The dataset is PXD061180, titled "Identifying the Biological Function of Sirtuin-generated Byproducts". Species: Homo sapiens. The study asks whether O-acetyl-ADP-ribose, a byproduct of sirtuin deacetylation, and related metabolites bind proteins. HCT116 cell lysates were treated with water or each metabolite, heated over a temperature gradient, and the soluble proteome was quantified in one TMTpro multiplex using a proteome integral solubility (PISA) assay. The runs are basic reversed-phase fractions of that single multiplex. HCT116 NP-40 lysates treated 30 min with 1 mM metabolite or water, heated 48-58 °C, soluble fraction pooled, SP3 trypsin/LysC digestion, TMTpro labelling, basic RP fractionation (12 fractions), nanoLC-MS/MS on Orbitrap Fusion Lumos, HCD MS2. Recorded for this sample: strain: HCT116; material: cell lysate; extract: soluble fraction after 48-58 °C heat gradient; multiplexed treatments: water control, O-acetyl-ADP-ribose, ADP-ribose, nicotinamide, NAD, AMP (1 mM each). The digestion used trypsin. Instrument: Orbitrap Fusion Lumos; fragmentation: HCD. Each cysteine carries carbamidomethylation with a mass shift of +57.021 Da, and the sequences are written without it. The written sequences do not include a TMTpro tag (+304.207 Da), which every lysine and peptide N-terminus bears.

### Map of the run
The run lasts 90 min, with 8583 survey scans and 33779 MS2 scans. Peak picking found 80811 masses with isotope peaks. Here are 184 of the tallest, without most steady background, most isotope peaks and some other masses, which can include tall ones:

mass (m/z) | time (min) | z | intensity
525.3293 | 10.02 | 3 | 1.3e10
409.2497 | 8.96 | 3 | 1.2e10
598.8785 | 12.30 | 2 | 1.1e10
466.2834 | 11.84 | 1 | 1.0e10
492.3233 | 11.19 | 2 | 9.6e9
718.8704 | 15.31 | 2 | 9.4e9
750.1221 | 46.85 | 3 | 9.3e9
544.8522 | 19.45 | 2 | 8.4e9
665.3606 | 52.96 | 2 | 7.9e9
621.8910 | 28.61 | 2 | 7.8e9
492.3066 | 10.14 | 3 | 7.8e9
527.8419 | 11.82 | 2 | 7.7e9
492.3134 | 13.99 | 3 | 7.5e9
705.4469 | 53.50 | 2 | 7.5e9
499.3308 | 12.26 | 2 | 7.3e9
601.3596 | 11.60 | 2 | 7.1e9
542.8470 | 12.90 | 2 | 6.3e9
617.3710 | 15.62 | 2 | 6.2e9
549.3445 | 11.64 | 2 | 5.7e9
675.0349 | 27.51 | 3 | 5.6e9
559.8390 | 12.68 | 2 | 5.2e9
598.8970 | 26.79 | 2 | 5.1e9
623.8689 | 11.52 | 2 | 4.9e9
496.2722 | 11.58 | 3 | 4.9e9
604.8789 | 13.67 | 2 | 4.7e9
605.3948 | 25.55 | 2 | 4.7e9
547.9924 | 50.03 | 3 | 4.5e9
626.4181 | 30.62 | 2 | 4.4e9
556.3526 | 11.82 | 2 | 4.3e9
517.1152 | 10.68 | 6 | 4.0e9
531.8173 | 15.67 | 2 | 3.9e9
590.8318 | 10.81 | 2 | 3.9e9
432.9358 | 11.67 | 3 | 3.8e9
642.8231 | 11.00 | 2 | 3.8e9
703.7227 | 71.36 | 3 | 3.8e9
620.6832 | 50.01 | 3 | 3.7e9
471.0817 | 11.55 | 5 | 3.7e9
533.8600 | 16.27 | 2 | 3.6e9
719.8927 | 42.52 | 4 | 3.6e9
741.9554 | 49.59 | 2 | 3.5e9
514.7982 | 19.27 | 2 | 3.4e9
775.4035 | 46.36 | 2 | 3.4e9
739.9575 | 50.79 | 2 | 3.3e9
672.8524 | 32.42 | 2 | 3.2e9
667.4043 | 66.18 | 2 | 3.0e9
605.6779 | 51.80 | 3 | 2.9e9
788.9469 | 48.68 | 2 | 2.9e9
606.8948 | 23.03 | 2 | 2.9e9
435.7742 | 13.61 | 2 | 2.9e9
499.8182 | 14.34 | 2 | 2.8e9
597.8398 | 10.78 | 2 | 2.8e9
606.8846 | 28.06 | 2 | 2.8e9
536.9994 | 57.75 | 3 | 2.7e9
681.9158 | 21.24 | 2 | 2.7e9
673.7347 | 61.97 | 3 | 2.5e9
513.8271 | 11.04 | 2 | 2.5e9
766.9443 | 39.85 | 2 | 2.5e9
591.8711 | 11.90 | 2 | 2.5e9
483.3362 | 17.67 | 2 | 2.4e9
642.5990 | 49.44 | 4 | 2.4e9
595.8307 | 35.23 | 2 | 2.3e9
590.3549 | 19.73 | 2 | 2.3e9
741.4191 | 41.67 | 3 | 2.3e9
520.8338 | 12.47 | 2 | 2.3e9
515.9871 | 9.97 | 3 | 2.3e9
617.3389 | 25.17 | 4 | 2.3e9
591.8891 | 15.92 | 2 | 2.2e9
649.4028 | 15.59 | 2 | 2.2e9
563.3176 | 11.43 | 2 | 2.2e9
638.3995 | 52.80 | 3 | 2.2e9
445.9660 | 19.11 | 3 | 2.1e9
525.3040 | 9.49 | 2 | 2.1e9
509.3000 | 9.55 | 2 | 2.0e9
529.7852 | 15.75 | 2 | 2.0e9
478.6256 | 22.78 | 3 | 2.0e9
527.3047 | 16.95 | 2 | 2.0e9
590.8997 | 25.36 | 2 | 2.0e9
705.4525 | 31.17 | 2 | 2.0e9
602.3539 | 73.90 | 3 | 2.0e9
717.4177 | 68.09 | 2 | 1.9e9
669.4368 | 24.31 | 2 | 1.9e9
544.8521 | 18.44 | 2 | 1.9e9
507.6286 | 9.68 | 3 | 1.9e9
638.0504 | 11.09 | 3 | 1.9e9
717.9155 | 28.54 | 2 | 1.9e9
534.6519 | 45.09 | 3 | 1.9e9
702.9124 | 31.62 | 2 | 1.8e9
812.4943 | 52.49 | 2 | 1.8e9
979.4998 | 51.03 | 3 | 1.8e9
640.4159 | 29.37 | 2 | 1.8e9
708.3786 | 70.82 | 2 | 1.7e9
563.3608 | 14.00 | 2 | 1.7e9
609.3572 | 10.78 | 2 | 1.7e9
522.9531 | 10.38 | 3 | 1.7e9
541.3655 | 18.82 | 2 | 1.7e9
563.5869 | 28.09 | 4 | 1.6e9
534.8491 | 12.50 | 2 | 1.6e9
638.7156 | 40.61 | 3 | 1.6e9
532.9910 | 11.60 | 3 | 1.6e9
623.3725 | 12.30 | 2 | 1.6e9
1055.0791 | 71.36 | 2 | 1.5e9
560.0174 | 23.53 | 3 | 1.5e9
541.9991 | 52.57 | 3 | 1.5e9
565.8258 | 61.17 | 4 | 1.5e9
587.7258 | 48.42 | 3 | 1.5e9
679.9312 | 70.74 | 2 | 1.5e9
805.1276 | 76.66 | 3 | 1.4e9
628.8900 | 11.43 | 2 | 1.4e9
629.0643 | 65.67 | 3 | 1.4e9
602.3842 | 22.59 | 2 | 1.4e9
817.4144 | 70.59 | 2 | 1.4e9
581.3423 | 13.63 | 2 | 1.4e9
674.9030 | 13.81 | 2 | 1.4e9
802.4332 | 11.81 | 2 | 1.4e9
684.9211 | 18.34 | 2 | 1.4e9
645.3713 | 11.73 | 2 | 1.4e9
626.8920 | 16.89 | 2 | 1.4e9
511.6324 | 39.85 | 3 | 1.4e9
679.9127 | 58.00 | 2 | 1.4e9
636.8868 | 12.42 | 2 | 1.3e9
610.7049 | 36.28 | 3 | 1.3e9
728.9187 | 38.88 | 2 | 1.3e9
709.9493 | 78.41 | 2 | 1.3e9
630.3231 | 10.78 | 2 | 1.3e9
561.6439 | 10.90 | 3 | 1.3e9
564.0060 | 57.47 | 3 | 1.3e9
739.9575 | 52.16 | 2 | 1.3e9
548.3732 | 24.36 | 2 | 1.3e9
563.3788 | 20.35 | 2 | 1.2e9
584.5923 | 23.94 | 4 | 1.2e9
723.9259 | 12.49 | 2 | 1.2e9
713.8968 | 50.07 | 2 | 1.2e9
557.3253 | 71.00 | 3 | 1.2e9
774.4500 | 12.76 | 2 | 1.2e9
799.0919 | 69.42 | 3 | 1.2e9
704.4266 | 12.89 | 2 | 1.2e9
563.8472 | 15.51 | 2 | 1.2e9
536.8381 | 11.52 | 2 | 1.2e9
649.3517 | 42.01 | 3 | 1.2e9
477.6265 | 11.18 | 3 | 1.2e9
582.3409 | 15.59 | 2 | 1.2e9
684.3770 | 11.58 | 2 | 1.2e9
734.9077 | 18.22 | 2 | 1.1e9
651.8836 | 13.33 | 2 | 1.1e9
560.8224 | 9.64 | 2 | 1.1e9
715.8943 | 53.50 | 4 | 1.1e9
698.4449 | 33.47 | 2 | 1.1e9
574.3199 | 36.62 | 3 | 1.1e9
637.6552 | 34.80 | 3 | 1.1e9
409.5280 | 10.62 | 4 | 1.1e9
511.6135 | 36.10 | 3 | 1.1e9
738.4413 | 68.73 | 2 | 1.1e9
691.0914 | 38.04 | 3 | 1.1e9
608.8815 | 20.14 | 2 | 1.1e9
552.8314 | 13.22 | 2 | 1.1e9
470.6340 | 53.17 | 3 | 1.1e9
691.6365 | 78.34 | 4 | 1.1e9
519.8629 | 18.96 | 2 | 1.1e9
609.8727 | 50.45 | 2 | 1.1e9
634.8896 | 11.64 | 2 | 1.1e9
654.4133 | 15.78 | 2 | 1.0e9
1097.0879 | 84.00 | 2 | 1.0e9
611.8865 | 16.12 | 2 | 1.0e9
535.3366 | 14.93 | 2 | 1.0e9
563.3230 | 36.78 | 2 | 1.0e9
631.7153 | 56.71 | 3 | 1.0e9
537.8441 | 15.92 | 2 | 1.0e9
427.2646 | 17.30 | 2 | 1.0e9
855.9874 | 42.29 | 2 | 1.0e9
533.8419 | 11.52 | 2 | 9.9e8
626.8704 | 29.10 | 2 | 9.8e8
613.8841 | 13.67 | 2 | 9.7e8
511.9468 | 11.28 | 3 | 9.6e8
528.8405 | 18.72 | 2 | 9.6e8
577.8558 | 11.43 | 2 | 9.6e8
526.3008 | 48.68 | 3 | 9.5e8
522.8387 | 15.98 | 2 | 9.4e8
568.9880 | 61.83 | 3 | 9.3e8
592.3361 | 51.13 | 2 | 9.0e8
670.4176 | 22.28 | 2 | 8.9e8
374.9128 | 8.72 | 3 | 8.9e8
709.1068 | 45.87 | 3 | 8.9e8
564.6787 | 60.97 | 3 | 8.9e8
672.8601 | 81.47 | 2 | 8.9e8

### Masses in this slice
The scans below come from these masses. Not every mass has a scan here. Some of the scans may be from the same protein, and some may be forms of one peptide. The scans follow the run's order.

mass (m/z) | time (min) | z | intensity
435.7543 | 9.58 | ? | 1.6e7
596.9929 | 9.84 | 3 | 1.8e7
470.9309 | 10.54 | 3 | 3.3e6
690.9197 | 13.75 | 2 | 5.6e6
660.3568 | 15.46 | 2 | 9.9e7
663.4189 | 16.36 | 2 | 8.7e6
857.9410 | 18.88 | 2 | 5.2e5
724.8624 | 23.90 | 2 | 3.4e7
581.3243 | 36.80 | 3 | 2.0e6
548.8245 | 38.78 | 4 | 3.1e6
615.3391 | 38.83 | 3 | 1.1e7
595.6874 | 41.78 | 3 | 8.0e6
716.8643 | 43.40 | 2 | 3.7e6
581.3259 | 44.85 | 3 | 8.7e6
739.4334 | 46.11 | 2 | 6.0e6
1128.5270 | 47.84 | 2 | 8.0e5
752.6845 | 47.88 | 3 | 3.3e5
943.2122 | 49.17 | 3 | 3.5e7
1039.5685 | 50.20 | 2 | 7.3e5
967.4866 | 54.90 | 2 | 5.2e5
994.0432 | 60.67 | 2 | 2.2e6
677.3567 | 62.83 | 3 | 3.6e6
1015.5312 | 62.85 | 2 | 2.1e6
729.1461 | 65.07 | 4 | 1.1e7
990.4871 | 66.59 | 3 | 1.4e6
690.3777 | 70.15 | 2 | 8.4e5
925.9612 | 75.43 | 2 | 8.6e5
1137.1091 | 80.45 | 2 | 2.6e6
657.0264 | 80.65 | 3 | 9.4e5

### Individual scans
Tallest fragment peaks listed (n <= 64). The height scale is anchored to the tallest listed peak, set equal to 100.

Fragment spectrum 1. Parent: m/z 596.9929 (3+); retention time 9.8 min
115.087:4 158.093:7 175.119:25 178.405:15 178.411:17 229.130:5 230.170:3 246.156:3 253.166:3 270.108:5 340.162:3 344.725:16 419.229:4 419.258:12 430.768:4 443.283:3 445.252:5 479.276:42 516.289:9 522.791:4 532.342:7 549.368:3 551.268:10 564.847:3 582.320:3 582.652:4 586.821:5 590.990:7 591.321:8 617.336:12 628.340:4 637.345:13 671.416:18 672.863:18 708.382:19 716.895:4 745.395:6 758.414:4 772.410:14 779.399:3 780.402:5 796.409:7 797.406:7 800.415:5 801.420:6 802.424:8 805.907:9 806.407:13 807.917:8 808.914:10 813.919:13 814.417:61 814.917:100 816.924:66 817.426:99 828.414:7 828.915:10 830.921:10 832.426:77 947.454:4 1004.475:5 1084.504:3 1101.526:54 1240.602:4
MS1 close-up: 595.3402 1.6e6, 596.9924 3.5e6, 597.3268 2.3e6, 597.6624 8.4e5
Match: NLRPGDSQTAAQAR [99%]
Fragment matches: 175.119 = y(1); 246.156 = y(2); 445.252 = y(4); 516.289 = y(5); 617.336 = y(6); 745.395 = y(7); 832.426 = y(8); 947.454 = y(9); 1004.475 = y(10); 1101.526 = y(11); 551.268 = y(11) 2+; 419.258 = b(1); 532.342 = b(2); 344.725 = b(3) 2+; 479.276 = b(6) 2+; 522.791 = b(7) 2+; 586.821 = b(8) 2+; 637.345 = b(9) 2+; 672.863 = b(10) 2+; 708.382 = b(11) 2+; 772.410 = b(12) 2+; 158.093 = y(1)-NH3; 229.130 = y(2)-NH3; 814.417 = y(8)-H2O; 1084.504 = y(11)-NH3; 1240.602 = y(12)-NH3; 671.416 = b(3)-NH3; 628.340 = b(9)-H2O 2+; 590.990 = parent-H2O 3+; 591.321 = parent-NH3 3+; 270.108 = int. PGD

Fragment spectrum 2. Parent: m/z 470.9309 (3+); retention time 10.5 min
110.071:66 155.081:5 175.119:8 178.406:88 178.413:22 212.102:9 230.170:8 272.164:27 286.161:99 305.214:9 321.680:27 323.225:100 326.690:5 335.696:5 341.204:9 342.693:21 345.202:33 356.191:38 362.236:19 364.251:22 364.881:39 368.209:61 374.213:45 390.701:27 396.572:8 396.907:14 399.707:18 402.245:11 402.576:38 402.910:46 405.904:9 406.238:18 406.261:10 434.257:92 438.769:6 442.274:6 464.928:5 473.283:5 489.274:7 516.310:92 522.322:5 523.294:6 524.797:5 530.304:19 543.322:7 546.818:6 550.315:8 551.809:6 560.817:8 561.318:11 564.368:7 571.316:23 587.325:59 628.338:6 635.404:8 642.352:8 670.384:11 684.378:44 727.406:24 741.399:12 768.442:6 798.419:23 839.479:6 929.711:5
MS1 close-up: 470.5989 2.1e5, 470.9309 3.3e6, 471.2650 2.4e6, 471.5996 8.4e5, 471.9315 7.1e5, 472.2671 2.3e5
Match: GPGPGGPGGAGVAR [99%]
Fragment matches: 175.119 = y(1); 402.245 = y(4); 473.283 = y(5); 530.304 = y(6); 587.325 = y(7); 684.378 = y(8); 342.693 = y(8) 2+; 741.399 = y(9); 798.419 = y(10); 362.236 = b(1); 516.310 = b(3); 670.384 = b(5); 727.406 = b(6); 464.928 = parent-H2O 3+; 212.102 = int. GPG; 305.214 = whole tag

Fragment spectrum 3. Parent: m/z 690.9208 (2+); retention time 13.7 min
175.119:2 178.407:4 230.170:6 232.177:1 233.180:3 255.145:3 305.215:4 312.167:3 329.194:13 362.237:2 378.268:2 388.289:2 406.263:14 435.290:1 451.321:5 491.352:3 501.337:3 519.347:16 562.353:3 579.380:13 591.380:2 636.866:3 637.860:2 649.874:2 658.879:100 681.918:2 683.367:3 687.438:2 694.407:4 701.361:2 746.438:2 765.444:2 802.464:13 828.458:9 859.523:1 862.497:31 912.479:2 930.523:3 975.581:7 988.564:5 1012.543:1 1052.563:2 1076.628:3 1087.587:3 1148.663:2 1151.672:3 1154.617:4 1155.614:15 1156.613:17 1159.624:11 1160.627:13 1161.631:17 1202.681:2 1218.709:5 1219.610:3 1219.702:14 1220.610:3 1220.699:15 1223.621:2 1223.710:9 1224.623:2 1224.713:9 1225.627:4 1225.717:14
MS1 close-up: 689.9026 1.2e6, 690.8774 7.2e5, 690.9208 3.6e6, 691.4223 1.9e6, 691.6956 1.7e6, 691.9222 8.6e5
Match: TLPADQK [99%]
Fragment matches: 451.321 = y(1); 579.380 = y(2); 694.407 = y(3); 765.444 = y(4); 862.497 = y(5); 975.581 = y(6); 406.263 = b(1); 519.347 = b(2); 687.438 = b(4); 802.464 = b(5); 930.523 = b(6); 562.353 = y(2)-NH3; 501.337 = b(2)-H2O; 378.268 = a(1); 491.352 = a(2); 681.918 = parent-H2O 2+; 305.215 = whole tag

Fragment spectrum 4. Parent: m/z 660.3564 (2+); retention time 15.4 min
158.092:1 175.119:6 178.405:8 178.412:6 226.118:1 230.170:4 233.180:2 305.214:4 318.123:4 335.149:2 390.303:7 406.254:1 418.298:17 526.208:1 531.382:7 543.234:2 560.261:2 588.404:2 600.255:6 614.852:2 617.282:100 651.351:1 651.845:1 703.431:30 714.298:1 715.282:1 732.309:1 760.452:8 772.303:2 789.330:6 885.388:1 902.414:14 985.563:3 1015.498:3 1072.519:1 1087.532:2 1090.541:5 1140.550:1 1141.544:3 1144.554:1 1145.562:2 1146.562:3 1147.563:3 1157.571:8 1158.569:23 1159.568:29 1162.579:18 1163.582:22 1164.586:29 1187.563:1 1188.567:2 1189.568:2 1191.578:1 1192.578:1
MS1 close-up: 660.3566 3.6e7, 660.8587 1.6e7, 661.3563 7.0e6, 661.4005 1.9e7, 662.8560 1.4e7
Match: IIGDGPQCR [99%]
Fragment matches: 175.119 = y(1); 335.149 = y(2); 560.261 = y(4); 617.282 = y(5); 732.309 = y(6); 789.330 = y(7); 902.414 = y(8); 418.298 = b(1); 531.382 = b(2); 588.404 = b(3); 703.431 = b(4); 760.452 = b(5); 985.563 = b(7); 158.092 = y(1)-NH3; 318.123 = y(2)-NH3; 543.234 = y(4)-NH3; 600.255 = y(5)-NH3; 714.298 = y(6)-H2O; 715.282 = y(6)-NH3; 772.303 = y(7)-NH3; 885.388 = y(8)-NH3; 390.303 = a(1); 651.351 = parent-H2O 2+; 651.845 = parent-NH3 2+; 226.118 = int. PQ; 305.214 = whole tag

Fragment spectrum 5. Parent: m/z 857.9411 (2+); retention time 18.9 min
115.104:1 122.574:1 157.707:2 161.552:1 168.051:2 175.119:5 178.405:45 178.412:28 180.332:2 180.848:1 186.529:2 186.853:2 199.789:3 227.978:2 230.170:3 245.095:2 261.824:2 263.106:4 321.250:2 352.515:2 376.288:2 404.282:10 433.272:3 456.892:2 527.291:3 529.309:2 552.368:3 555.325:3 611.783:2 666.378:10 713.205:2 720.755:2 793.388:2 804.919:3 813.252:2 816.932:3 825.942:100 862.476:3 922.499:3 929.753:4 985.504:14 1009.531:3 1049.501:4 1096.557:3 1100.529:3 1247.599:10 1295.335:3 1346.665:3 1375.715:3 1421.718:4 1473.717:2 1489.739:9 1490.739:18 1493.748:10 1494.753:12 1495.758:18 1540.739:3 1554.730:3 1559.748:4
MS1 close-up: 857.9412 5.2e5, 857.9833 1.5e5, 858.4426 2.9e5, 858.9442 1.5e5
Match: VFDQQSSPM(+15.99)VTR [90%]
Fragment matches: 175.119 = y(1); 793.388 = y(7); 1049.501 = y(9); 404.282 = b(1); 666.378 = b(3); 922.499 = b(5); 1009.531 = b(6); 1096.557 = b(7); 555.325 = y(5)-CH4SO; 985.504 = y(9)-CH4SO; 1100.529 = y(10)-CH4SO; 1247.599 = y(11)-CH4SO; 1375.715 = b(10)-CH4SO; 1421.718 = b(10)-H2O; 376.288 = a(1); 825.942 = parent-CH4SO 2+

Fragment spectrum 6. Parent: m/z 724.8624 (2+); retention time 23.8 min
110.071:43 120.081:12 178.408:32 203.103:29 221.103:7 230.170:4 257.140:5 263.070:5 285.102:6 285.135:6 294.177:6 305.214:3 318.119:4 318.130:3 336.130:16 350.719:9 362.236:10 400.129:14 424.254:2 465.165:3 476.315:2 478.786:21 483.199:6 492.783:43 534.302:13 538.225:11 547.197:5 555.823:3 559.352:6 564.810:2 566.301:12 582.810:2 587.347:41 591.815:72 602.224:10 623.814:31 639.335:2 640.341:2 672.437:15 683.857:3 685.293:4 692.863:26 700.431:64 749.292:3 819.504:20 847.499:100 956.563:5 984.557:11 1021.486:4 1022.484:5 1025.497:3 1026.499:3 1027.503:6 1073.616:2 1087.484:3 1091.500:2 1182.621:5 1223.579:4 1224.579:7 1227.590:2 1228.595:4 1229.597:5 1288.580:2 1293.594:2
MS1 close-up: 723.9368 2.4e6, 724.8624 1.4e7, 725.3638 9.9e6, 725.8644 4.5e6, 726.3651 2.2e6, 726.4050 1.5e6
Match: GPQLFHM(+15.99)DPS [99%]
Fragment matches: 203.103 = y(2); 318.130 = y(3); 465.165 = y(4); 602.224 = y(5); 749.292 = y(6); 1087.484 = y(9); 362.236 = b(1); 587.347 = b(3); 700.431 = b(4); 847.499 = b(5); 984.557 = b(6); 492.783 = b(6) 2+; 566.301 = b(7) 2+; 623.814 = b(8) 2+; 538.225 = y(5)-CH4SO; 685.293 = y(6)-CH4SO; 1182.621 = b(8)-CH4SO; 1229.597 = b(8)-NH3; 559.352 = a(3); 672.437 = a(4); 819.504 = a(5); 956.563 = a(6); 692.863 = parent-CH4SO 2+; 257.140 = int. FH-CO; 263.070 = int. M(+15.99)D; 285.102 = int. HM(+15.99); 285.135 = int. FH; 400.129 = int. HM(+15.99)D; 547.197 = int. FHM(+15.99)D; 110.071 = immonium H; 120.081 = immonium F; 305.214 = whole tag

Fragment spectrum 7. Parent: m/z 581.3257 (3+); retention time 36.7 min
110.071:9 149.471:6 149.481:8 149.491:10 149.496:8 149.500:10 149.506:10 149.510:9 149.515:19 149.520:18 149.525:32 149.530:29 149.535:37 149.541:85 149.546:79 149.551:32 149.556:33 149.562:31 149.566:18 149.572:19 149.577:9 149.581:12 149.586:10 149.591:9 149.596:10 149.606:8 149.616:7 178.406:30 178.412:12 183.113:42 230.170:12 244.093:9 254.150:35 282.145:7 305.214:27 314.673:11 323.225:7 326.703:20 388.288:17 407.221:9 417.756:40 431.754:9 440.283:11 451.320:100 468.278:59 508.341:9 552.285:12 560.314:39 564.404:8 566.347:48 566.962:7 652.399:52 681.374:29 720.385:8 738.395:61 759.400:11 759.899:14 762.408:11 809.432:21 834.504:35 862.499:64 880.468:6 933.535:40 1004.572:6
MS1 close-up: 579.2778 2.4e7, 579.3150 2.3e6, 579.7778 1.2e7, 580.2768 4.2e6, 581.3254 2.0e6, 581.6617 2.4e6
Match: YLAE(-18.01)VAAGDDK [90%]
Fragment matches: 451.320 = y(1); 566.347 = y(2); 681.374 = y(3); 738.395 = y(4); 809.432 = y(5); 880.468 = y(6); 468.278 = b(1); 652.399 = b(3); 862.499 = b(5); 933.535 = b(6); 1004.572 = b(7); 720.385 = y(4)-H2O; 440.283 = a(1); 834.504 = a(5); 244.093 = int. AGD; 282.145 = int. AE(-18.01)V; 305.214 = whole tag

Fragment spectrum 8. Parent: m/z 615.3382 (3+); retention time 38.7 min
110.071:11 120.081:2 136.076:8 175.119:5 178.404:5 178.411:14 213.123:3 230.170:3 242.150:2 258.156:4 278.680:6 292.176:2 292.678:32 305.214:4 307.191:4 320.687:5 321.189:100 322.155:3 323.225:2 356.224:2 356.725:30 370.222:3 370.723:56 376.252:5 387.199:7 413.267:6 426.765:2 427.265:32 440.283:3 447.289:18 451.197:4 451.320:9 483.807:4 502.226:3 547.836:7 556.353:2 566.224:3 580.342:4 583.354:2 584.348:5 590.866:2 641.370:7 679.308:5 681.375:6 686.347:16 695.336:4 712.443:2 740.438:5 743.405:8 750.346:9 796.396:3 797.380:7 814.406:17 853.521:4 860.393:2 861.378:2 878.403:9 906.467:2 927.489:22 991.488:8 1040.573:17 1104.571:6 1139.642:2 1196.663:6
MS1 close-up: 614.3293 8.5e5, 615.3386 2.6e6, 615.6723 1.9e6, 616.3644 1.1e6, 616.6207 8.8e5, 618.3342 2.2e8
Match: AAHGVLLQALDEM(+15.99)R [99%]
Fragment matches: 175.119 = y(1); 322.155 = y(2); 451.197 = y(3); 566.224 = y(4); 679.308 = y(5); 750.346 = y(6); 878.403 = y(7); 991.488 = y(8); 1104.571 = y(9); 376.252 = b(1); 447.289 = b(2); 584.348 = b(3); 292.678 = b(3) 2+; 641.370 = b(4); 321.189 = b(4) 2+; 740.438 = b(5); 370.723 = b(5) 2+; 853.521 = b(6); 427.265 = b(6) 2+; 483.807 = b(7) 2+; 547.836 = b(8) 2+; 583.354 = b(9) 2+; 258.156 = y(2)-CH4SO; 387.199 = y(3)-CH4SO; 502.226 = y(4)-CH4SO; 686.347 = y(6)-CH4SO; 814.406 = y(7)-CH4SO; 860.393 = y(7)-H2O; 861.378 = y(7)-NH3; 927.489 = y(8)-CH4SO; 1040.573 = y(9)-CH4SO; 1139.642 = y(10)-CH4SO; 1196.663 = y(11)-CH4SO; 556.353 = a(3); 712.443 = a(5); 242.150 = int. LQ; 110.071 = immonium H; 305.214 = whole tag

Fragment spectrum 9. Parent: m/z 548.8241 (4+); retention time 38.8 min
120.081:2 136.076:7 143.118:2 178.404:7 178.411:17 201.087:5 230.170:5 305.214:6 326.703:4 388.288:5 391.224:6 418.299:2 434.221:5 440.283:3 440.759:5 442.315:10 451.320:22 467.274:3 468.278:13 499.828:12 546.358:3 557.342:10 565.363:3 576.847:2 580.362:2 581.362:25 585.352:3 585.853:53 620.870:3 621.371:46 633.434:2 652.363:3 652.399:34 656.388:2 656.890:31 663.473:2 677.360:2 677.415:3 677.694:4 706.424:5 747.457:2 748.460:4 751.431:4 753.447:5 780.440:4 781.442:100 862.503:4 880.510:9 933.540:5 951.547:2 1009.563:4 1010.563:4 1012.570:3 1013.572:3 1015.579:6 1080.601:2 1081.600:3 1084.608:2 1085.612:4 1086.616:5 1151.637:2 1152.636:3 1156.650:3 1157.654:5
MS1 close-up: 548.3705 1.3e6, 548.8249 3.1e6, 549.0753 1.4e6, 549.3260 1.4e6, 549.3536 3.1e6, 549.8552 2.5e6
Compared with scan 7, this peptide measures about 450.31 Da heavier. Recurring here: scan 7's b(1), b(3) and y(1).
Match: YLAEVAAGDDKK [99%]
Fragment matches: 451.320 = y(1); 442.315 = y(2) 2+; 499.828 = y(3) 2+; 557.342 = y(4) 2+; 585.853 = y(5) 2+; 621.371 = y(6) 2+; 656.890 = y(7) 2+; 706.424 = y(8) 2+; 468.278 = b(1); 581.362 = b(2); 652.399 = b(3); 781.442 = b(4); 880.510 = b(5); 951.547 = b(6); 576.847 = y(5)-H2O 2+; 862.503 = b(5)-H2O; 933.540 = b(6)-H2O; 440.283 = a(1); 753.447 = a(4); 201.087 = int. AE; 136.076 = immonium Y; 305.214 = whole tag

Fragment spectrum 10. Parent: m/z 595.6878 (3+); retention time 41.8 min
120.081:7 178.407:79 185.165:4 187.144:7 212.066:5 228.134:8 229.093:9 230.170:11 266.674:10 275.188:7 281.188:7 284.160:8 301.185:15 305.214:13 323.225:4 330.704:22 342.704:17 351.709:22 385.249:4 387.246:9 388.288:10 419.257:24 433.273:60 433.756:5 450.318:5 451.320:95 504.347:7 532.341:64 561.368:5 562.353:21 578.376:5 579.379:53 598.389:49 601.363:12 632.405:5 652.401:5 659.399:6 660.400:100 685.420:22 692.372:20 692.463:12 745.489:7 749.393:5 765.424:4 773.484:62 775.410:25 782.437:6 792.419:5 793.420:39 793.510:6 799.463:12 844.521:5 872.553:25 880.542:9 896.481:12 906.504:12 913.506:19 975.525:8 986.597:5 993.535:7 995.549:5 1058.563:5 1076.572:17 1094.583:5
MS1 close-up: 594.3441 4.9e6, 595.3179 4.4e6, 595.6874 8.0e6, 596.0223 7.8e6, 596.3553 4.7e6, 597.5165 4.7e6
Match: none found
Several fragments fit a peptide of similar m/z: NICTLSTIQK (3+), giving 451.320 = y(1); 532.341 = b(2); 579.379 = y(2); 692.372 = b(3); 692.463 = y(3); 793.420 = b(4); 793.510 = y(4); 880.542 = y(5); 906.504 = b(5); 993.535 = b(6); 1094.583 = b(7)

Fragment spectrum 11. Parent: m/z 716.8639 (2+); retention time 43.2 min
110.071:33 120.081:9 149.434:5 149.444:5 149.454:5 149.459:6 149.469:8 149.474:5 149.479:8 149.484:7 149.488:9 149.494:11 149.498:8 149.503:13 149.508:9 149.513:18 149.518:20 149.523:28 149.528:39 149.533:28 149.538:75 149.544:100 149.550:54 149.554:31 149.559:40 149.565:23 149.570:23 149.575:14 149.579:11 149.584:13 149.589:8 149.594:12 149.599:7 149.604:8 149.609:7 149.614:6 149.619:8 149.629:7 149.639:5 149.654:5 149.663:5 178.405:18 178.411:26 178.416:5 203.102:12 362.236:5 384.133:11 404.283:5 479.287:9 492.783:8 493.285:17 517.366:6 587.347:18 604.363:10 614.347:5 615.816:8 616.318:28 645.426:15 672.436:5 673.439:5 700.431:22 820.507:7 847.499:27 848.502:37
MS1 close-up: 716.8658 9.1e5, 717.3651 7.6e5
Match: GPQLFHMDPS [50%]
Fragment matches: 203.102 = y(2); 362.236 = b(1); 587.347 = b(3); 700.431 = b(4); 847.499 = b(5); 492.783 = b(6) 2+; 615.816 = b(8) 2+; 672.436 = a(4); 110.071 = immonium H; 120.081 = immonium F

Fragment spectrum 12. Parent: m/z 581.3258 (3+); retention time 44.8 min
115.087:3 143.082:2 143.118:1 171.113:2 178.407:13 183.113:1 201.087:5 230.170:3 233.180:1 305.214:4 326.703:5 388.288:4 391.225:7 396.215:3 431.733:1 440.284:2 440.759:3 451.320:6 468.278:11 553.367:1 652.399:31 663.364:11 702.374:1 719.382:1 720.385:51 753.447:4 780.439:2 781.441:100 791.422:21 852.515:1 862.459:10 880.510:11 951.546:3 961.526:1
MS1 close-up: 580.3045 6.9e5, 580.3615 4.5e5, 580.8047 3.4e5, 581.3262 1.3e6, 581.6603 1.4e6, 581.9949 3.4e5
Match: YLAEVAAGD(-18.01)DK [45%]; or YLAEVAAGDD(-18.01)K [45%]
Too few site-determining ions to place the modification firmly.
Fragment matches for the first candidate: 451.320 = y(1); 663.364 = y(3); 720.385 = y(4); 791.422 = y(5); 396.215 = y(5) 2+; 862.459 = y(6); 431.733 = y(6) 2+; 961.526 = y(7); 468.278 = b(1); 652.399 = b(3); 781.441 = b(4); 880.510 = b(5); 951.546 = b(6); 702.374 = y(4)-H2O; 440.284 = a(1); 553.367 = a(2); 753.447 = a(4); 852.515 = a(5); 115.087 = int. AA-CO; 143.082 = int. AA; 143.118 = int. VA-CO; 171.113 = int. VA; 201.087 = int. AE; 305.214 = whole tag

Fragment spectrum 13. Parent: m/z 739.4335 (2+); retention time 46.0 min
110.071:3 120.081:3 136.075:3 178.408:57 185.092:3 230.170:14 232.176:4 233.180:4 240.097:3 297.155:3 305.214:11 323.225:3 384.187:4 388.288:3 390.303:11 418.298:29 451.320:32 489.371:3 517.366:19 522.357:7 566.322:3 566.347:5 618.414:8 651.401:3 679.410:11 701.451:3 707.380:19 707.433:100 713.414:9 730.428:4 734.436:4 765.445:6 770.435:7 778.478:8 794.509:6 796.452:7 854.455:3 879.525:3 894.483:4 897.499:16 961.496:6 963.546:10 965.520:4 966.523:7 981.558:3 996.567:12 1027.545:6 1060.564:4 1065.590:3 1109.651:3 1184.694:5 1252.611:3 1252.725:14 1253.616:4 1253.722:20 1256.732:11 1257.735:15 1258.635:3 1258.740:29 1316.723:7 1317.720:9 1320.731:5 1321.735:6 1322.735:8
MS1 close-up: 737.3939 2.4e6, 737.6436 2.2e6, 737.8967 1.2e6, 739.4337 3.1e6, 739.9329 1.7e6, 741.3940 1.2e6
Match: LVTM(+15.99)FDK [99%]
Fragment matches: 451.320 = y(1); 566.347 = y(2); 713.414 = y(3); 961.496 = y(5); 1060.564 = y(6); 418.298 = b(1); 517.366 = b(2); 618.414 = b(3); 765.445 = b(4); 1027.545 = b(6); 796.452 = y(4)-CH4SO; 897.499 = y(5)-CH4SO; 996.567 = y(6)-CH4SO; 701.451 = b(4)-CH4SO; 963.546 = b(6)-CH4SO; 390.303 = a(1); 489.371 = a(2); 707.433 = parent-CH4SO 2+; 730.428 = parent-H2O 2+; 120.081 = immonium F; 305.214 = whole tag

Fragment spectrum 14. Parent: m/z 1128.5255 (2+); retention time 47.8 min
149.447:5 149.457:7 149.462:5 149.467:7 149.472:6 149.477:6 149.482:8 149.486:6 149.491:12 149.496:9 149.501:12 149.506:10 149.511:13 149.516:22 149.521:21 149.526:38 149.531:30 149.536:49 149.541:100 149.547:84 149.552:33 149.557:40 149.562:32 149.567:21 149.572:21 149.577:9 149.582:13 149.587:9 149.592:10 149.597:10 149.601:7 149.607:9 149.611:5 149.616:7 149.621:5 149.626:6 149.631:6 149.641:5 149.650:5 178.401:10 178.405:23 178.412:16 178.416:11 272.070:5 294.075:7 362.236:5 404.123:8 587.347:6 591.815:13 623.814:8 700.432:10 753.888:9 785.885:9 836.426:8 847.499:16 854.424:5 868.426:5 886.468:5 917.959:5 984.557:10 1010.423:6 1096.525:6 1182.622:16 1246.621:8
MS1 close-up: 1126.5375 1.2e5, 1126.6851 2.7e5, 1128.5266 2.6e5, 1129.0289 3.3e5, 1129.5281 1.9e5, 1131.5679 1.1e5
Relative to scan 6, this peptide measures about 807.33 Da heavier. Recurring here: scan 6's b(1), b(3), b(4), b(5), b(6) and b(8) 2+. Moved by the same mass: scan 6's y(2) to 1010.423 (y(9) here).
Match: GPQLFHM(+15.99)DPSGTFVQCD [85%]
Fragment matches: 294.075 = y(2); 1010.423 = y(9); 362.236 = b(1); 587.347 = b(3); 700.432 = b(4); 847.499 = b(5); 984.557 = b(6); 1246.621 = b(8); 623.814 = b(8) 2+; 868.426 = b(13) 2+; 917.959 = b(14) 2+; 404.123 = y(3)-H2O; 1182.622 = b(8)-CH4SO; 785.885 = b(12)-H2O 2+; 1096.525 = parent-CH4SO 2+

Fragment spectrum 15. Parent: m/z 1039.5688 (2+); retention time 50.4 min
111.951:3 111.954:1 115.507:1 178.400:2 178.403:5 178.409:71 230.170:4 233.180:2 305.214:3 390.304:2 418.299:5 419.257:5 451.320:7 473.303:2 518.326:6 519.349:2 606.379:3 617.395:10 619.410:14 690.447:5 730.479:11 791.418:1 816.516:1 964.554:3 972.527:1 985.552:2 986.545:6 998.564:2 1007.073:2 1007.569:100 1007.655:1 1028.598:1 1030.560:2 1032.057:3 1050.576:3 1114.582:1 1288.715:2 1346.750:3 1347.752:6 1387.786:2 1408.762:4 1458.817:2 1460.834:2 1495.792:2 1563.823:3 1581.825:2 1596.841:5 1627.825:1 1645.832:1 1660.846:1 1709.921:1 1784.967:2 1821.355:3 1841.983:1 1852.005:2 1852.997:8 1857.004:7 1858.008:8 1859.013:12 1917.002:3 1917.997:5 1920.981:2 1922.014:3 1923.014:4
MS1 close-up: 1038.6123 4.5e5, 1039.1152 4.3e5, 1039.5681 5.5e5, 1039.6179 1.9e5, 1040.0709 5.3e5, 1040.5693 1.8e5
Match: ITSPLM(+15.99)EPSSIEK with a sodium ion in place of a proton (+21.982 Da); the site is not settled [40%]
Fragment matches: 451.320 = y(1); 986.545 = y(6); 1660.846 = y(12); 418.299 = b(1); 519.349 = b(2); 606.379 = b(3); 816.516 = b(5); 1627.825 = b(12); 1408.762 = y(10)-CH4SO; 1495.792 = y(11)-CH4SO; 1596.841 = y(12)-CH4SO; 1028.598 = b(7)-CH4SO; 1563.823 = b(12)-CH4SO; 390.304 = a(1); 1007.569 = parent-CH4SO 2+; 1030.560 = parent-H2O 2+; 305.214 = whole tag

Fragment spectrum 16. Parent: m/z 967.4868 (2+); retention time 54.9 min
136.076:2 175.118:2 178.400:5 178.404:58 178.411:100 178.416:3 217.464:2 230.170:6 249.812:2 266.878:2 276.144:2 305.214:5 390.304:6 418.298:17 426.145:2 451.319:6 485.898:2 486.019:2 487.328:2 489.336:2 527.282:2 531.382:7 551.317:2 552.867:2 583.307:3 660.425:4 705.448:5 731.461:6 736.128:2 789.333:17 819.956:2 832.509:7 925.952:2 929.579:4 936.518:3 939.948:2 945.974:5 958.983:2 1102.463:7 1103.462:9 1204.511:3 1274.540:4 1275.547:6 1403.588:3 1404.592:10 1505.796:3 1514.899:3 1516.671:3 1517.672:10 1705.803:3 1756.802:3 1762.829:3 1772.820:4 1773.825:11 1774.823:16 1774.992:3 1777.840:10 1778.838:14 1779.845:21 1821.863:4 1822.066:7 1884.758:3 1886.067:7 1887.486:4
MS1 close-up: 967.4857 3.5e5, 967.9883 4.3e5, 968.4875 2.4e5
Match: LLEATPTDSCGYFR [99%]
Fragment matches: 175.118 = y(1); 789.333 = y(6); 1102.463 = y(9); 1274.540 = y(11); 1403.588 = y(12); 1516.671 = y(13); 418.298 = b(1); 531.382 = b(2); 660.425 = b(3); 731.461 = b(4); 832.509 = b(5); 390.304 = a(1); 136.076 = immonium Y; 305.214 = whole tag; 1275.547 = y(11) isotope

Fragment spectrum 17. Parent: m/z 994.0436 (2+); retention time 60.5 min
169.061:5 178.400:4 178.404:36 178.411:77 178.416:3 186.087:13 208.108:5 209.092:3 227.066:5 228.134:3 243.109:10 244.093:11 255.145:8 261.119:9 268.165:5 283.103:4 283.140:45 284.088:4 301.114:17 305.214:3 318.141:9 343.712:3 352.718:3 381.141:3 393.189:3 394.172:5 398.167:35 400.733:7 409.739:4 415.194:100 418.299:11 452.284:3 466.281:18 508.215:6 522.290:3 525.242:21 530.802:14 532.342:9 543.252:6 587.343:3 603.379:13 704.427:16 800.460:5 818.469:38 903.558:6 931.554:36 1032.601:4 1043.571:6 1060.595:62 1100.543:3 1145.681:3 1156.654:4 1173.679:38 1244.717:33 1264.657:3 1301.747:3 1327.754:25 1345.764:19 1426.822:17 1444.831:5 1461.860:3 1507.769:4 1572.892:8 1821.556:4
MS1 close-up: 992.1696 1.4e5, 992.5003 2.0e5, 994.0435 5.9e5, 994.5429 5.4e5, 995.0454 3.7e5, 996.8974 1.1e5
Match: LNATNIELATVQPGQN [99%]
Fragment matches: 261.119 = y(2); 318.141 = y(3); 415.194 = y(4); 543.252 = y(5); 418.299 = b(1); 532.342 = b(2); 603.379 = b(3); 704.427 = b(4); 818.469 = b(5); 931.554 = b(6); 1060.595 = b(7); 1173.679 = b(8); 1244.717 = b(9); 1345.764 = b(10); 1444.831 = b(11); 1572.892 = b(12); 243.109 = y(2)-H2O; 244.093 = y(2)-NH3; 301.114 = y(3)-NH3; 398.167 = y(4)-NH3; 800.460 = b(5)-H2O; 1043.571 = b(7)-NH3; 1156.654 = b(8)-NH3; 1327.754 = b(10)-H2O; 1426.822 = b(11)-H2O; 903.558 = a(6); 1032.601 = a(7); 1145.681 = a(8); 186.087 = int. NA; 228.134 = int. NI; 283.140 = int. QPG; 305.214 = whole tag

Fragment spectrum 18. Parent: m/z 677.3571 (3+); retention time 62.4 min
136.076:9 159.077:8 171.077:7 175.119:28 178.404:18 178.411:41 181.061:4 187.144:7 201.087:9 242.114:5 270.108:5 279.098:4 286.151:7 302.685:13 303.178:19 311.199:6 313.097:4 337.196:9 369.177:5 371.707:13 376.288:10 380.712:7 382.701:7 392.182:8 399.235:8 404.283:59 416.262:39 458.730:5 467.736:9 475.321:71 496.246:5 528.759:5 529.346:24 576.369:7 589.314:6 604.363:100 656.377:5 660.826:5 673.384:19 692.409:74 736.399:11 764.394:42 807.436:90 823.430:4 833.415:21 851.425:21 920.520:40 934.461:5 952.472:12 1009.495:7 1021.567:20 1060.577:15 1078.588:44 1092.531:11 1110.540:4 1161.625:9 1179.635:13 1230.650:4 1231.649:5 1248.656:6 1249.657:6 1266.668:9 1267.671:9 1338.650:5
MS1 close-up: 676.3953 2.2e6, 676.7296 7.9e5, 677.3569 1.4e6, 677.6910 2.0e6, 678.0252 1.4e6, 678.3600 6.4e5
Match: VAECSTGTLDYILQR [99%]
Fragment matches: 175.119 = y(1); 303.178 = y(2); 416.262 = y(3); 529.346 = y(4); 692.409 = y(5); 807.436 = y(6); 920.520 = y(7); 1021.567 = y(8); 1078.588 = y(9); 1179.635 = y(10); 1266.668 = y(11); 404.283 = b(1); 475.321 = b(2); 604.363 = b(3); 764.394 = b(4); 851.425 = b(5); 952.472 = b(6); 1009.495 = b(7); 1110.540 = b(8); 1338.650 = b(10); 286.151 = y(2)-NH3; 399.235 = y(3)-NH3; 1060.577 = y(9)-H2O; 1161.625 = y(10)-H2O; 1248.656 = y(11)-H2O; 833.415 = b(5)-H2O; 934.461 = b(6)-H2O; 1092.531 = b(8)-H2O; 376.288 = a(1); 576.369 = a(3); 736.399 = a(4); 823.430 = a(5); 159.077 = int. TG; 201.087 = int. AE; 279.098 = int. DY; 392.182 = int. LDY; 136.076 = immonium Y; 1249.657 = y(11)-H2O isotope; 1267.671 = y(11) isotope

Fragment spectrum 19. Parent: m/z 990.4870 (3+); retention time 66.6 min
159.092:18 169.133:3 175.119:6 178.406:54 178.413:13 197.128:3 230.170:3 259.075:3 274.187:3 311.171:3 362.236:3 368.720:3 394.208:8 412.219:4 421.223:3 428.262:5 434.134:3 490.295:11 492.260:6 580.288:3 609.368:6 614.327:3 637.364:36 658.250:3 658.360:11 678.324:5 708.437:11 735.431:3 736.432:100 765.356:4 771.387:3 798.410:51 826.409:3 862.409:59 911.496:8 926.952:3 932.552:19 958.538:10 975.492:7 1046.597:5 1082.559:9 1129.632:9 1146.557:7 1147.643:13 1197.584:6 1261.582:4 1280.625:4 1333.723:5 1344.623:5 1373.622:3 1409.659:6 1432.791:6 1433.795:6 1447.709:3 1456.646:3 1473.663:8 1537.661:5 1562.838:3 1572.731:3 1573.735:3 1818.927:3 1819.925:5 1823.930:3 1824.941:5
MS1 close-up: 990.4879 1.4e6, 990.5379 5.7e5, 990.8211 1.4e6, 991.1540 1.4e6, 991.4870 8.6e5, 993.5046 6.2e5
Match: GQFVPVGGTWVEM(+15.99)DGNLPSGEAM(+15.99)VR [99%]
Fragment matches: 175.119 = y(1); 274.187 = y(2); 421.223 = y(3); 492.260 = y(4); 678.324 = y(6); 765.356 = y(7); 862.409 = y(8); 975.492 = y(9); 1146.557 = y(11); 1261.582 = y(12); 1537.661 = y(14); 362.236 = b(1); 490.295 = b(2); 637.364 = b(3); 736.432 = b(4); 932.552 = b(6); 1046.597 = b(8); 1147.643 = b(9); 1333.723 = b(10); 1432.791 = b(11); 428.262 = y(4)-CH4SO; 614.327 = y(6)-CH4SO; 798.410 = y(8)-CH4SO; 911.496 = y(9)-CH4SO; 1082.559 = y(11)-CH4SO; 1197.584 = y(12)-CH4SO; 1344.623 = y(13)-CH4SO; 1473.663 = y(14)-CH4SO; 1572.731 = y(15)-CH4SO; 1129.632 = b(9)-H2O; 609.368 = a(3); 708.437 = a(4); 169.133 = int. VP-CO; 197.128 = int. VP; 311.171 = int. PVGG; 412.219 = int. NLPS; 434.134 = int. M(+15.99)DGN; 159.092 = immonium W; 1433.795 = b(11) isotope; 1573.735 = y(15)-CH4SO isotope

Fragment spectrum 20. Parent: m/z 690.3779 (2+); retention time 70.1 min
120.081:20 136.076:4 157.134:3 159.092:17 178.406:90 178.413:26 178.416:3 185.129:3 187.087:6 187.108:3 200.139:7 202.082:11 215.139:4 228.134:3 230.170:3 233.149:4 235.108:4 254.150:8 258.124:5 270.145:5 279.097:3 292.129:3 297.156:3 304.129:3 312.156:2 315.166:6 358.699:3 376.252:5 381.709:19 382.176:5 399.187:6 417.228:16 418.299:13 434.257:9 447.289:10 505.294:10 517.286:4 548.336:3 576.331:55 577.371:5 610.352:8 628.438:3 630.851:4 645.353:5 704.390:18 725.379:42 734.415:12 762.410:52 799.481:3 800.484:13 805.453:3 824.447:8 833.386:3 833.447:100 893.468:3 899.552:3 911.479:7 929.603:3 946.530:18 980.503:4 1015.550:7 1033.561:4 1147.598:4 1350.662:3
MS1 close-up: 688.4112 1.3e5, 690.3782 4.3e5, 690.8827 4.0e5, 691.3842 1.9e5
Match: EAAWAISNLT [99%]
Fragment matches: 233.149 = y(2); 434.257 = b(1); 505.294 = b(2); 576.331 = b(3); 762.410 = b(4); 833.447 = b(5); 946.530 = b(6); 1033.561 = b(7); 1147.598 = b(8); 215.139 = y(2)-H2O; 1015.550 = b(7)-H2O; 548.336 = a(3); 734.415 = a(4); 805.453 = a(5); 297.156 = int. ISN-H2O; 315.166 = int. ISN; 159.092 = immonium W

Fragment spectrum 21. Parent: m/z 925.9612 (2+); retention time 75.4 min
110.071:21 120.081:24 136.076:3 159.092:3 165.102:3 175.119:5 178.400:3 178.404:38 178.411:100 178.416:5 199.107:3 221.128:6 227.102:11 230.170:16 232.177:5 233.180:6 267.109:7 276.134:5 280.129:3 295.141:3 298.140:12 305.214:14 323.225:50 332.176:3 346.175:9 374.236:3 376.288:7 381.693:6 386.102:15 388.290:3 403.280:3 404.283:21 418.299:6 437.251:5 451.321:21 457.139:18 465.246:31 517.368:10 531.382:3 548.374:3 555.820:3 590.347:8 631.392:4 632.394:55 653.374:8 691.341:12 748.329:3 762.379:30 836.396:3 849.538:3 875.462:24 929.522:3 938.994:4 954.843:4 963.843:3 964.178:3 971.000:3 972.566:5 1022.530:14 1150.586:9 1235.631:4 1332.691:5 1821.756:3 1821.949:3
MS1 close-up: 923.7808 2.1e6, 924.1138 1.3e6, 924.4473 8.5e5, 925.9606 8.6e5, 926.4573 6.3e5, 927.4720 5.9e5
Match: unidentified

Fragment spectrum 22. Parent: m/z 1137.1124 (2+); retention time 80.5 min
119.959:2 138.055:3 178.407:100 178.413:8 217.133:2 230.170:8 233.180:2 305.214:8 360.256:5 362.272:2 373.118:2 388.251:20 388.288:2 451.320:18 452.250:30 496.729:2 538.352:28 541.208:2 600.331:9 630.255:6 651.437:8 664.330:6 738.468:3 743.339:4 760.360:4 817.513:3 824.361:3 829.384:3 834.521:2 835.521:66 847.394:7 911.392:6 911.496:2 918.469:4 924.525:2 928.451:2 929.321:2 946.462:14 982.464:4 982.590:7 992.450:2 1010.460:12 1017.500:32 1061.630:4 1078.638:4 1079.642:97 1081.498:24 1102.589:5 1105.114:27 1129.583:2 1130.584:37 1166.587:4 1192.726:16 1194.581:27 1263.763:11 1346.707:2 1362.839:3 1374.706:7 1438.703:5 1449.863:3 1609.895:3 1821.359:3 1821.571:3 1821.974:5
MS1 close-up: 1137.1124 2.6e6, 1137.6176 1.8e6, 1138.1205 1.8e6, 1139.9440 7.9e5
Match: M(+15.99)PDCSVALPFPSISK [99%]
Fragment matches: 451.320 = y(1); 538.352 = y(2); 651.437 = y(3); 738.468 = y(4); 835.521 = y(5); 982.590 = y(6); 1079.642 = y(7); 1192.726 = y(8); 1263.763 = y(9); 1362.839 = y(10); 1449.863 = y(11); 1609.895 = y(12); 1821.974 = y(14); 911.496 = y(14) 2+; 452.250 = b(1); 664.330 = b(3); 824.361 = b(4); 911.392 = b(5); 1010.460 = b(6); 1081.498 = b(7); 1194.581 = b(8); 1438.703 = b(10); 817.513 = y(5)-H2O; 1061.630 = y(7)-H2O; 600.331 = b(3)-CH4SO; 760.360 = b(4)-CH4SO; 847.394 = b(5)-CH4SO; 946.462 = b(6)-CH4SO; 992.450 = b(6)-H2O; 1017.500 = b(7)-CH4SO; 1130.584 = b(8)-CH4SO; 1374.706 = b(10)-CH4SO; 982.464 = a(6); 1166.587 = a(8); 1105.114 = parent-CH4SO 2+; 373.118 = int. PDC; 630.255 = int. PDCSVA; 305.214 = whole tag

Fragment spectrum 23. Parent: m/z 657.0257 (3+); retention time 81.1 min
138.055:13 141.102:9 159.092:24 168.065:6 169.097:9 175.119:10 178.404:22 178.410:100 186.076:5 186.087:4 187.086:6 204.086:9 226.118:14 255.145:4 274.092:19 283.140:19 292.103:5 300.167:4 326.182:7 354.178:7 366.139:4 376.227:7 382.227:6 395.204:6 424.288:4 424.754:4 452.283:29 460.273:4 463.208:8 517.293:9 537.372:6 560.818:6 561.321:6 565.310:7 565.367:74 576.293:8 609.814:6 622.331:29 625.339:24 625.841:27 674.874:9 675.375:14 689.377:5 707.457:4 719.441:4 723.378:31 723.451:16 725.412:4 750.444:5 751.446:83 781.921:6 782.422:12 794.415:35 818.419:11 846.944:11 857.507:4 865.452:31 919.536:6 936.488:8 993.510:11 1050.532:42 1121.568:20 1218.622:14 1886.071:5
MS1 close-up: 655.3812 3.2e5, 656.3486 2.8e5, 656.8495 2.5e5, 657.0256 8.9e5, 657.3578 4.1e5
Match: FLWPAGGAAATGGLGYR [99%]
Fragment matches: 175.119 = y(1); 395.204 = y(3); 565.310 = y(5); 622.331 = y(6); 723.378 = y(7); 794.415 = y(8); 865.452 = y(9); 936.488 = y(10); 993.510 = y(11); 1050.532 = y(12); 1121.568 = y(13); 1218.622 = y(14); 609.814 = y(14) 2+; 452.283 = b(1); 565.367 = b(2); 751.446 = b(3); 919.536 = b(5); 424.288 = a(1); 537.372 = a(2); 723.451 = a(3); 141.102 = int. PA-CO; 169.097 = int. PA; 186.087 = int. AGG; 226.118 = int. PAG; 283.140 = int. PAGG; 354.178 = int. PAGGA; 159.092 = immonium W

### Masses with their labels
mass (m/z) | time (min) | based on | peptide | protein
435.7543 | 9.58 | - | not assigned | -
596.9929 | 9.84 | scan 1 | NLRPGDSQTAAQAR | IRGQ
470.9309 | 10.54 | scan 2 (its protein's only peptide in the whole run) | GPGPGGPGGAGVAR | NRGN (rests on one peptide)
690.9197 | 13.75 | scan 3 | TLPADQK | FTO
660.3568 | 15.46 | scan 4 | IIGDGPQCR | KPNA4 (or a close relative)
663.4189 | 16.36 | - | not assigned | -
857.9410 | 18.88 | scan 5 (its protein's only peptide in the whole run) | VFDQQSSPM(+15.99)VTR | INPPL1 (rests on one peptide)
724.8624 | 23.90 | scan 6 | GPQLFHM(+15.99)DPS | PSMA5
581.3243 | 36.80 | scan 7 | YLAE(-18.01)VAAGDDK | YWHAZ
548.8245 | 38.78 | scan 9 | YLAEVAAGDDKK | YWHAZ
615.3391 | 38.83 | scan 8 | AAHGVLLQALDEM(+15.99)R | IRGQ
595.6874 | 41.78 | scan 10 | not assigned | -
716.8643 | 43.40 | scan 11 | GPQLFHMDPS (only a guess) | PSMA5, if the peptide is right
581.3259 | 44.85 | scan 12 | YLAEVAAGD(-18.01)DK (site uncertain) | YWHAZ
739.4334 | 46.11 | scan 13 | LVTM(+15.99)FDK | RIC8A
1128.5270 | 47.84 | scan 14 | GPQLFHM(+15.99)DPSGTFVQCD | PSMA5
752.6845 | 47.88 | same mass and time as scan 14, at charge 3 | GPQLFHM(+15.99)DPSGTFVQCD | PSMA5
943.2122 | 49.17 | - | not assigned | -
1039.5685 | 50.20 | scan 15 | ITSPLM(+15.99)EPSSIEK plus a sodium ion in place of a proton (+21.982 Da), site not determined (only a guess) | PSMA5, if the peptide is right
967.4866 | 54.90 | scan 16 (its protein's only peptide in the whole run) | LLEATPTDSCGYFR | MAP3K6 (rests on one peptide)
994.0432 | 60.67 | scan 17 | LNATNIELATVQPGQN | PSMA5
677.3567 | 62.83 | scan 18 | VAECSTGTLDYILQR | FTO
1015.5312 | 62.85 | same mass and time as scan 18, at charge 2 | VAECSTGTLDYILQR | FTO
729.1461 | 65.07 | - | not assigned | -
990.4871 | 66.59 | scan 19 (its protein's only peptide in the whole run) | GQFVPVGGTWVEM(+15.99)DGNLPSGEAM(+15.99)VR | MAN2C1 (rests on one peptide)
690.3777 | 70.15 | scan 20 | EAAWAISNLT | KPNA4 (or a close relative)
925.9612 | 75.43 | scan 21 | not assigned | -
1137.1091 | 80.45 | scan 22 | M(+15.99)PDCSVALPFPSISK | MDC1
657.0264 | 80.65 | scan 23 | FLWPAGGAAATGGLGYR | IRGQ

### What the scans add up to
- Scans 1, 8 and 23: 3 peptides of Immunity-related GTPase family Q protein (IRGQ, Q8WZA9). These scans cover residues 115-128 and 579-609 of its 623 residues.
- Scans 3 and 18: 2 peptides of Alpha-ketoglutarate-dependent dioxygenase FTO (FTO, Q9C0B1). These scans cover residues 323-337 and 463-469 of its 505 residues.
- Scans 4 and 20: 2 peptides of Importin subunit alpha-3 (KPNA4, O00629). These scans cover residues 184-192 and 387-396 of its 521 residues. Each could also come from a close relative.
- Scans 6, 14 and 17: 3 peptides of Proteasome subunit alpha type-5 (PSMA5, P28066). These scans cover residues 150-166 and 210-225 of its 241 residues. Scans 11 and 15 may belong here too.
- Scans 7, 9 and 12: 2 peptides of 14-3-3 protein zeta/delta (YWHAZ, P63104). These scans cover residues 128-139 of its 245 residues.